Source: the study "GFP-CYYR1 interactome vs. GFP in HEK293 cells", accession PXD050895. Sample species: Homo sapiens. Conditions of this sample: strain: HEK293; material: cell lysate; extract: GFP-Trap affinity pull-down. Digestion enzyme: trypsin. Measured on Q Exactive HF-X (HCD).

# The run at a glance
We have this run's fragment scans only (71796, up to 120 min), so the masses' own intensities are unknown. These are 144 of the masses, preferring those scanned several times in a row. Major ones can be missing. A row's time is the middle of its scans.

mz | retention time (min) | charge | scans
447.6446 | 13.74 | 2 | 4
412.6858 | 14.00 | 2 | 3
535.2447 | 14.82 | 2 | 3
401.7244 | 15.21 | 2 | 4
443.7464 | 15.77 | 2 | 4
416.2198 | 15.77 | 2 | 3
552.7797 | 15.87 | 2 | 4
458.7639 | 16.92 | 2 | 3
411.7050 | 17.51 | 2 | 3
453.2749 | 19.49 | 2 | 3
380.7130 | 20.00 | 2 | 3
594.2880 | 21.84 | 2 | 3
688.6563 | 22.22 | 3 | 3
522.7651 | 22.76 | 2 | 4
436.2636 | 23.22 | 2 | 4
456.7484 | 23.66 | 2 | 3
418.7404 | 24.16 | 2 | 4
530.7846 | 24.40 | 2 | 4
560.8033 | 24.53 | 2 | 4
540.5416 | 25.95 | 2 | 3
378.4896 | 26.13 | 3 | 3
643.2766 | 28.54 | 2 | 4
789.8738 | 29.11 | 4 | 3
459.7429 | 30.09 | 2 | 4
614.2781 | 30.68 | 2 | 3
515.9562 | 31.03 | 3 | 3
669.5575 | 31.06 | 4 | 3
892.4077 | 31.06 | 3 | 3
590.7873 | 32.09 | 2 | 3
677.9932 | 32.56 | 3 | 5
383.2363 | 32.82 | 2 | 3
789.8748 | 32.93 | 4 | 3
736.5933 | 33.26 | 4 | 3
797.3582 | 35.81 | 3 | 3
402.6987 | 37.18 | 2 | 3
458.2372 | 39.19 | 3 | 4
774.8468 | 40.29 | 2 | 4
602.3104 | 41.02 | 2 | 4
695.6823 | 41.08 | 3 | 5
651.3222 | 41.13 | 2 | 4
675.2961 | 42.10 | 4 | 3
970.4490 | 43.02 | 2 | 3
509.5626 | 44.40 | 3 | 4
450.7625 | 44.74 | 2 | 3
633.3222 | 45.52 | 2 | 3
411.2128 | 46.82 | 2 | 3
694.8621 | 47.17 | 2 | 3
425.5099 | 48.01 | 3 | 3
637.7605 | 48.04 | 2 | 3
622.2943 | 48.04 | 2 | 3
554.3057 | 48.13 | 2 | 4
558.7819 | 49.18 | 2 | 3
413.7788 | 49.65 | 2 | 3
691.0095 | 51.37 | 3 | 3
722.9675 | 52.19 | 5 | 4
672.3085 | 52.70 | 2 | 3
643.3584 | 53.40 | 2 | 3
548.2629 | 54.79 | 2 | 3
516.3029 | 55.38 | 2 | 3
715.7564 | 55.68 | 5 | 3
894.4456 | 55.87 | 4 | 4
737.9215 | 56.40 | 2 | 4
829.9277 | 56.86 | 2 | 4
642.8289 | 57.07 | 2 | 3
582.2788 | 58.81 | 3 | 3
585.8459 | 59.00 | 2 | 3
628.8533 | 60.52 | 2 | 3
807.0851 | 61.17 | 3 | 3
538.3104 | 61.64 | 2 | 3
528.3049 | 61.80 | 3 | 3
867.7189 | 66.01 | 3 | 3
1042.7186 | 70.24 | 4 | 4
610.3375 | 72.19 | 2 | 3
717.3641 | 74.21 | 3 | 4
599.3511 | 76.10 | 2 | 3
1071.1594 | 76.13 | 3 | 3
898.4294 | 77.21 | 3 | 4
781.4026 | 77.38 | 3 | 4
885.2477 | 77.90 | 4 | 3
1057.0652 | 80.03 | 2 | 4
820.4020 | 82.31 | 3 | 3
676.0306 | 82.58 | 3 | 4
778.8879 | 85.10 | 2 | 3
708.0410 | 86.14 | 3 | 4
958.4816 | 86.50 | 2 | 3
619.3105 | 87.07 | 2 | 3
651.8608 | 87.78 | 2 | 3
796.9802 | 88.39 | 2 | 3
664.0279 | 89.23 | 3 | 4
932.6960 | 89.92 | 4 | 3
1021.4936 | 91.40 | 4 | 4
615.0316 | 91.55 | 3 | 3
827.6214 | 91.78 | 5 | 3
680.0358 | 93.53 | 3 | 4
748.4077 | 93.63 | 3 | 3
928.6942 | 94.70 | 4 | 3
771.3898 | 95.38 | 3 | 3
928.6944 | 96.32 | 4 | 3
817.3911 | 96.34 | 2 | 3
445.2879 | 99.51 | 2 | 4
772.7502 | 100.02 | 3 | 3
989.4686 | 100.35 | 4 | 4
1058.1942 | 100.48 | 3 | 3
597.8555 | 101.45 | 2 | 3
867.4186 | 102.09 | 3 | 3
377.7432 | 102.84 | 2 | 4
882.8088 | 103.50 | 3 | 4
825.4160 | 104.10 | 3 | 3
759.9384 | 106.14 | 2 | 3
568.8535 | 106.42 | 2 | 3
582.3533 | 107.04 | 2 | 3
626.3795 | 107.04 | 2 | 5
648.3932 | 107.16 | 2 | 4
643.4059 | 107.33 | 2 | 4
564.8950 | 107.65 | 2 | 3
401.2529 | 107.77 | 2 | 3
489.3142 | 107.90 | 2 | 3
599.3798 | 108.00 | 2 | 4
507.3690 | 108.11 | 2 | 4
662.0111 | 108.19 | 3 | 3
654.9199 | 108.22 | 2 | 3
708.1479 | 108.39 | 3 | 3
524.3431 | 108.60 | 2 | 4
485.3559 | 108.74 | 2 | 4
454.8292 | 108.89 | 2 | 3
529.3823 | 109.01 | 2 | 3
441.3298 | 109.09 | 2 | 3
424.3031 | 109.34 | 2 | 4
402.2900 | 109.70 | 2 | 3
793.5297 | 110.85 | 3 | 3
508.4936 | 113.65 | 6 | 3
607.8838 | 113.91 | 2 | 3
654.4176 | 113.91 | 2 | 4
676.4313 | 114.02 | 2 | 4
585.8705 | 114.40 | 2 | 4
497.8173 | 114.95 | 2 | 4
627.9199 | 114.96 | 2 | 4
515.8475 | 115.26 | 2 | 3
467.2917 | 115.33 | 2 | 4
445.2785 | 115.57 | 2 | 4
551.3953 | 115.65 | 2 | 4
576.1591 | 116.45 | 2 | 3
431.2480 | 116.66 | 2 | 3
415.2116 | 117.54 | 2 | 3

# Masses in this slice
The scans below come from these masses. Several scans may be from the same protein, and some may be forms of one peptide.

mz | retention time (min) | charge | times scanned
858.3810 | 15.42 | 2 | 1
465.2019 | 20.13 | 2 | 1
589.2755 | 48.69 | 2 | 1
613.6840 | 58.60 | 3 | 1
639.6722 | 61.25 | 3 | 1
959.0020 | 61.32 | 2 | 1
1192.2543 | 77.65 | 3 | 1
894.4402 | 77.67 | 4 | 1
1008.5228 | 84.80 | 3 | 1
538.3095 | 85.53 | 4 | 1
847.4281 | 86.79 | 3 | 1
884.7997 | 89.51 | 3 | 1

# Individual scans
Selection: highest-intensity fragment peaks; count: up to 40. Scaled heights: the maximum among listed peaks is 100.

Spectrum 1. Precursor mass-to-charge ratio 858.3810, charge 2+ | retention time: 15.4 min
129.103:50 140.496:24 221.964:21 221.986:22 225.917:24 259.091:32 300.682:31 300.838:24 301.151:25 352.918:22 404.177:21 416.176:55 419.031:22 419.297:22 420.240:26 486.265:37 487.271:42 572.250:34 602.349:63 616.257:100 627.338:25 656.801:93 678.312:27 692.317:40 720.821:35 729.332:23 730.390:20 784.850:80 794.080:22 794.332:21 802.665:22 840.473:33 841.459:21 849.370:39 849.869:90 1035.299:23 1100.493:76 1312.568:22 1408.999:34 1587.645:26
Annotation: 259.091: y2-NH3, 301.151: b3, 404.177: y4, 416.176: b4, 616.257: y6, 656.801: b13^2+, 692.317: b14^2+, 720.821: b15^2+, 784.850: b16^2+, 794.332: y16^2+, 849.370: p-H2O^2+, 849.869: p-NH3^2+, 1100.493: b11, 1312.568: b13, 1587.645: y16
Possible sequences:
* KGDDQSRQGGAPDAGQE (almost certain, 99%)

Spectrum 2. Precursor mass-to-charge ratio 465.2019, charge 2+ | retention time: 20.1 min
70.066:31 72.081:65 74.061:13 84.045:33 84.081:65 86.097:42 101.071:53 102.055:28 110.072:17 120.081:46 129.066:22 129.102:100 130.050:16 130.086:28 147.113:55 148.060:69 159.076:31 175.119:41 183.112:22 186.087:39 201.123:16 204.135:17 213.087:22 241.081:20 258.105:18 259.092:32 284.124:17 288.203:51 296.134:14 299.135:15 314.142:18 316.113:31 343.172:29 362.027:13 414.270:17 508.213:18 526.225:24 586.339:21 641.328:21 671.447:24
Annotation: 70.066: imm. P, 84.045: imm. E-H2O, 101.071: a1, 102.055: imm. E, 130.050: y1-H2O, 148.060: y1, 186.087: b2, 258.105: y2-H2O, 259.092: y2-NH3, 284.124: internal APD, 296.134: b4-H2O, 314.142: b4, 316.113: y3-NH3, 508.213: b6-H2O, 526.225: b6
Possible sequences:
* QGGAPDAGQE (highly likely, 90%)

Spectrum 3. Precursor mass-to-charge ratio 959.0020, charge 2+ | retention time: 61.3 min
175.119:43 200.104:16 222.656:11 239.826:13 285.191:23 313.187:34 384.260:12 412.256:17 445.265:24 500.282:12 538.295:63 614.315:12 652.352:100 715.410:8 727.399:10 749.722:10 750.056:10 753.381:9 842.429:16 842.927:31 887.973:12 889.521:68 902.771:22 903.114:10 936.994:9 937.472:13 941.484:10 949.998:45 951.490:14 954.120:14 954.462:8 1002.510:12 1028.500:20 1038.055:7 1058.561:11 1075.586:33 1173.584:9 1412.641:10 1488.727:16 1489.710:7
Annotation: 175.119: y1, 200.104: b3, 285.191: a4, 313.187: b4, 384.260: a5, 412.256: b5, 538.295: y10^2+, 614.315: b7, 652.352: y12^2+, 727.399: b8, 753.381: y14^2+, 842.429: b9, 887.973: y17^2+, 889.521: y8, 949.998: p-H2O^2+, 1058.561: y10-NH3, 1075.586: y10, 1173.584: y11-NH3, 1488.727: y14-NH3
Possible sequences:
* AAGLVSDLDADSGLTLSRR (almost certain, 99%)

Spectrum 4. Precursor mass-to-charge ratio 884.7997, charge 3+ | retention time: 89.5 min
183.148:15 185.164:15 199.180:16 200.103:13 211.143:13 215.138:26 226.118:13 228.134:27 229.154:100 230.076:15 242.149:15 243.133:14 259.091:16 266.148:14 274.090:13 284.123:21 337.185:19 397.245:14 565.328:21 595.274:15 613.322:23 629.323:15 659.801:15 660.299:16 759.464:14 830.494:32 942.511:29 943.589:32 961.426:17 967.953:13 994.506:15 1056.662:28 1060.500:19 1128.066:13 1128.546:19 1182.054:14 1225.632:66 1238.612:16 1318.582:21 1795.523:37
Annotation: 215.138: a2, 243.133: b2, 595.274: b10^2+, 629.323: b5, 659.801: b11^2+, 660.299: b11^2+ isotope, 759.464: y7, 830.494: y8, 943.589: y9, 961.426: b8, 1056.662: y10, 1060.500: b9, 1318.582: b11
Possible sequences:
* ELRETNSMVEEFMLLANISVAKK (highly likely, 90%)

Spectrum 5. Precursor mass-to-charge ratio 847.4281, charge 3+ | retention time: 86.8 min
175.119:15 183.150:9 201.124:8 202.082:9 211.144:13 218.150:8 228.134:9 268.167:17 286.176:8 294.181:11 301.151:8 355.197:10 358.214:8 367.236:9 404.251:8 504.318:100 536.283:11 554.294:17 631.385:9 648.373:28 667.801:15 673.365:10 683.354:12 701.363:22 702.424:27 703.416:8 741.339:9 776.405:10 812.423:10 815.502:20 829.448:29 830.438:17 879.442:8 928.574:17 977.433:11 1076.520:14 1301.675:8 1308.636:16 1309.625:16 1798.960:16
Annotation: 201.124: y2-NH3, 218.150: y2, 358.214: internal MLL, 404.251: y4, 631.385: y6, 667.801: b11^2+, 702.424: y7, 741.339: b12^2+, 815.502: y8, 928.574: y9, 977.433: b8, 1076.520: b9
Possible sequences:
* ELRETNSM[+15.9949]VEEFMLLANISVAK (highly likely, 90%)

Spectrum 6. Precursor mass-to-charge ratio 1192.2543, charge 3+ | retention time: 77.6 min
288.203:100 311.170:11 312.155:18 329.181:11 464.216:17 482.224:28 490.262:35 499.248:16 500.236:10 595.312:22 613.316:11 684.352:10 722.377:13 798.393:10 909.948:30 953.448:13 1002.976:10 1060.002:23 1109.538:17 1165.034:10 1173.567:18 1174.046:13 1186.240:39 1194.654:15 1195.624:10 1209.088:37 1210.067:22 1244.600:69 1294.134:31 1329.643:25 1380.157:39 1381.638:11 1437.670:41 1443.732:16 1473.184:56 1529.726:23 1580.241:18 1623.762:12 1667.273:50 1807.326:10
Annotation: 288.203: y2, 311.170: b3-H2O, 312.155: b3-NH3, 329.181: b3, 490.262: y4, 499.248: b5-H2O, 500.236: b5-NH3, 613.316: b6-NH3, 684.352: b7-NH3, 722.377: y12^2+, 798.393: b8-H2O, 909.948: y15^2+, 1002.976: y17^2+, 1060.002: y18^2+, 1109.538: y19^2+, 1165.034: y20-NH3^2+, 1173.567: y20^2+, 1186.240: p-H2O^3+, 1209.088: y21^2+, 1244.600: y22^2+, 1294.134: y23^2+, 1329.643: y24^2+, 1380.157: y25^2+, 1437.670: y26^2+, 1443.732: y12, 1473.184: y27^2+, 1529.726: y28^2+, 1623.762: y30^2+
Possible sequences:
* QISSTLADTAVAAQVNGEPYDLERPLETDSDLR (almost certain, 99%)

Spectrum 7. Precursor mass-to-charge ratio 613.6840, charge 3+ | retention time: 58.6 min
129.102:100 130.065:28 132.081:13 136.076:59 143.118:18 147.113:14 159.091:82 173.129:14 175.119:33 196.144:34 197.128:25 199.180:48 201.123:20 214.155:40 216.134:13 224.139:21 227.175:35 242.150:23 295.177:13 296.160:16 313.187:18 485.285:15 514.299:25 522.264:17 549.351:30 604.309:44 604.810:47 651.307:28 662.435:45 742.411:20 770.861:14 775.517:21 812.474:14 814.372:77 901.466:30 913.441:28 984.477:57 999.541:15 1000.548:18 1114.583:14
Annotation: 129.102: y1-H2O, 136.076: imm. Y, 147.113: y1, 216.134: b2, 549.351: y4, 662.435: y5, 775.517: y6, 901.466: b9
Possible sequences:
* SKGIVSEEAYILFVRK (highly likely, 90%)

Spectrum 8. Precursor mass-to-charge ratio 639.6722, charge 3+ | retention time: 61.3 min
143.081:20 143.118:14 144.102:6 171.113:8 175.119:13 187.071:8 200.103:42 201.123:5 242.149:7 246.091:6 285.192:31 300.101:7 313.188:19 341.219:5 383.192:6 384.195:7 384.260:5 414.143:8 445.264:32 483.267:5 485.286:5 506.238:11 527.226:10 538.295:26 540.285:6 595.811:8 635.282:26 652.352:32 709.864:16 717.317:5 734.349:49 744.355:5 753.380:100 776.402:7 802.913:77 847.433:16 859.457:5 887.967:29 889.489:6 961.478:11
The same neutral mass as scan 3, at another charge and at about the same time. Recurring here: scan 3's b3, b4, y1, y10^2+, y12^2+, y14^2+ and y17^2+.
Annotation: 143.081: b2, 143.118: internal GL-CO, 171.113: internal GL, 175.119: y1, 200.103: b3, 201.123: internal LS, 242.149: internal AGL, 285.192: a4, 313.188: b4, 341.219: internal AGLV, 445.264: y8^2+, 538.295: y10^2+, 595.811: y11^2+, 652.352: y12^2+, 709.864: y13^2+, 753.380: y14^2+, 802.913: y15^2+, 859.457: y16^2+, 887.967: y17^2+
Possible sequences:
* AAGLVSDLDADSGLTLSRR (almost certain, 99%)
Further peaks fit a co-eluting peptide: EGMNIVEAMER, charge 2, m/z 639.79; its peaks: 187.071: b2, 506.238: y4, 635.282: y5, 734.349: y6, 847.433: y7, 961.478: y8

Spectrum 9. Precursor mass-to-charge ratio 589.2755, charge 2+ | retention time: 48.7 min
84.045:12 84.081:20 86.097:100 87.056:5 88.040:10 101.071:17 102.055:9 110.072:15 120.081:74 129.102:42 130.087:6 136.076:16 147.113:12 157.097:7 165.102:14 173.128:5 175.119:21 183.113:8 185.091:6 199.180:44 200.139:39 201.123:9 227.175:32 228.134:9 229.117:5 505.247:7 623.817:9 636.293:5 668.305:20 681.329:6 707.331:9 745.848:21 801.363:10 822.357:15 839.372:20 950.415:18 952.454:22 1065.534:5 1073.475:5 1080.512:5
Annotation: 84.045: imm. Q-NH3, 86.097: imm. L/I, 87.056: a1, 88.040: imm. D, 101.071: imm. Q, 175.119: y1, 200.139: a2, 228.134: b2, 505.247: y4, 636.293: y5, 707.331: y6, 801.363: b7, 822.357: y7, 950.415: y8
Possible sequences:
* NLQDAMQVCR (almost certain, 99%)
Further peaks fit a co-eluting peptide: ILIGNPGCTYK, charge 2, m/z 589.81; its peaks: 147.113: y1, 227.175: b2, 668.305: y6, 839.372: y8, 952.454: y9, 1065.534: y10

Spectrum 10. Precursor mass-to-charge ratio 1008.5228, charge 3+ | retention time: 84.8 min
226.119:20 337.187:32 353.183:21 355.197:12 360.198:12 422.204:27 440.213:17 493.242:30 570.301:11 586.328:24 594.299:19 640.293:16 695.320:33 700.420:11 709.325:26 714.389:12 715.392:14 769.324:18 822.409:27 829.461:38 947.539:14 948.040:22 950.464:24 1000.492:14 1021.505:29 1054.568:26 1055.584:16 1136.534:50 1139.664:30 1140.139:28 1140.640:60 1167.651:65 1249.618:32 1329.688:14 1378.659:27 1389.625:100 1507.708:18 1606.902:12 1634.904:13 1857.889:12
Annotation: 355.197: internal PGIS, 695.320: y13^2+, 700.420: b6, 829.461: b7, 1054.568: b9, 1139.664: a10, 1167.651: b10, 1389.625: y13, 1634.904: b15
Possible sequences:
* IRMSLVEPQIPGISIPTDTSNMDLNGPK (about even, 60%)

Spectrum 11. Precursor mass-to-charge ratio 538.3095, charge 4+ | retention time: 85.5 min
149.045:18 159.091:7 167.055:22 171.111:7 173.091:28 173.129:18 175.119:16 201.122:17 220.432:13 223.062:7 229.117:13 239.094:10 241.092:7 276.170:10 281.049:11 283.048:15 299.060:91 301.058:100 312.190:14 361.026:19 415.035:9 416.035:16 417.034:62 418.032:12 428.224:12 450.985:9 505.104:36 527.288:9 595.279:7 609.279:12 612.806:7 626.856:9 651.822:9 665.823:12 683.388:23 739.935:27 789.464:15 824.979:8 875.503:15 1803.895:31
Annotation: 173.091: b2, 428.224: y4, 527.288: y5, 626.856: y11^2+, 683.388: y12^2+, 739.935: y13^2+, 789.464: y14^2+, 824.979: y15^2+, 875.503: y16^2+
Possible sequences:
* TAVETAVLLLRIDDIVSGHK (highly likely, 90%)

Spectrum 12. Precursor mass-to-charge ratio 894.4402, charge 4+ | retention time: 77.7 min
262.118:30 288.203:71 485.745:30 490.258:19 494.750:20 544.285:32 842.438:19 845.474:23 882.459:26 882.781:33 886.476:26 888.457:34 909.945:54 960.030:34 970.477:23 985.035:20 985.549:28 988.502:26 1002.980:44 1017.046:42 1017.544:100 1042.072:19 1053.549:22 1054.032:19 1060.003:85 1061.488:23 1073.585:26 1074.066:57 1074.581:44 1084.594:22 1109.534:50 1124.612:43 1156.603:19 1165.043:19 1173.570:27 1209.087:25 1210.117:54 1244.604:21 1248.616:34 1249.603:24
The same neutral mass as scan 6, in a different charge state and at about the same time. The peaks in common include scan 6's y4, y15^2+, y17^2+, y18^2+, y19^2+, y20^2+, y21^2+ and y22^2+.
Annotation: 288.203: y2, 490.258: y4, 909.945: y15^2+, 970.477: b10-H2O, 988.502: b10, 1002.980: y17^2+, 1060.003: y18^2+, 1109.534: y19^2+, 1165.043: y20-NH3^2+, 1173.570: y20^2+, 1209.087: y21^2+, 1244.604: y22^2+
Possible sequences:
* QISSTLADTAVAAQVNGEPYDLERPLETDSDLR (highly likely, 90%)

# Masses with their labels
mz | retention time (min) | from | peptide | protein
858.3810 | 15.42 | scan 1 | KGDDQSRQGGAPDAGQE | CCT3
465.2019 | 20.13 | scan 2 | QGGAPDAGQE | CCT3
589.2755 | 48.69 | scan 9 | NLQDAMQVCR | CCT3
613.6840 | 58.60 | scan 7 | SKGIVSEEAYILFVRK | DIS3
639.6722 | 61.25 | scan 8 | AAGLVSDLDADSGLTLSRR | TARS2
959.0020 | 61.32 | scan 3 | AAGLVSDLDADSGLTLSRR | TARS2
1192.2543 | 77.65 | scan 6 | QISSTLADTAVAAQVNGEPYDLERPLETDSDLR | TARS2
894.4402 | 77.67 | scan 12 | QISSTLADTAVAAQVNGEPYDLERPLETDSDLR | TARS2
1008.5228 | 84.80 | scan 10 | IRMSLVEPQIPGISIPTDTSNMDLNGPK (uncertain) | DIS3, if the peptide is right
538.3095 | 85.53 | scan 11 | TAVETAVLLLRIDDIVSGHK | CCT3
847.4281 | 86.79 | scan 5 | ELRETNSM[+15.9949]VEEFMLLANISVAK | DIS3
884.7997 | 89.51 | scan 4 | ELRETNSMVEEFMLLANISVAKK | DIS3

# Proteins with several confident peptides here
- Scans 1, 2, 9 and 11: 4 peptides of T-complex protein 1 subunit gamma (CCT3, P49368). These scans cover residues 390-399, 508-527 and 529-545 of its 545 residues.
- Scans 3, 6, 8 and 12: 2 peptides of Threonine--tRNA ligase, mitochondrial (TARS2, Q9BW92). These scans cover residues 86-118 and 638-656 of its 718 residues.
- Scans 4, 5 and 7: 3 peptides of Exosome complex exonuclease RRP44 (DIS3, Q9Y2L1). These scans cover residues 655-677 and 842-857 of its 958 residues. Scan 10 may belong here too.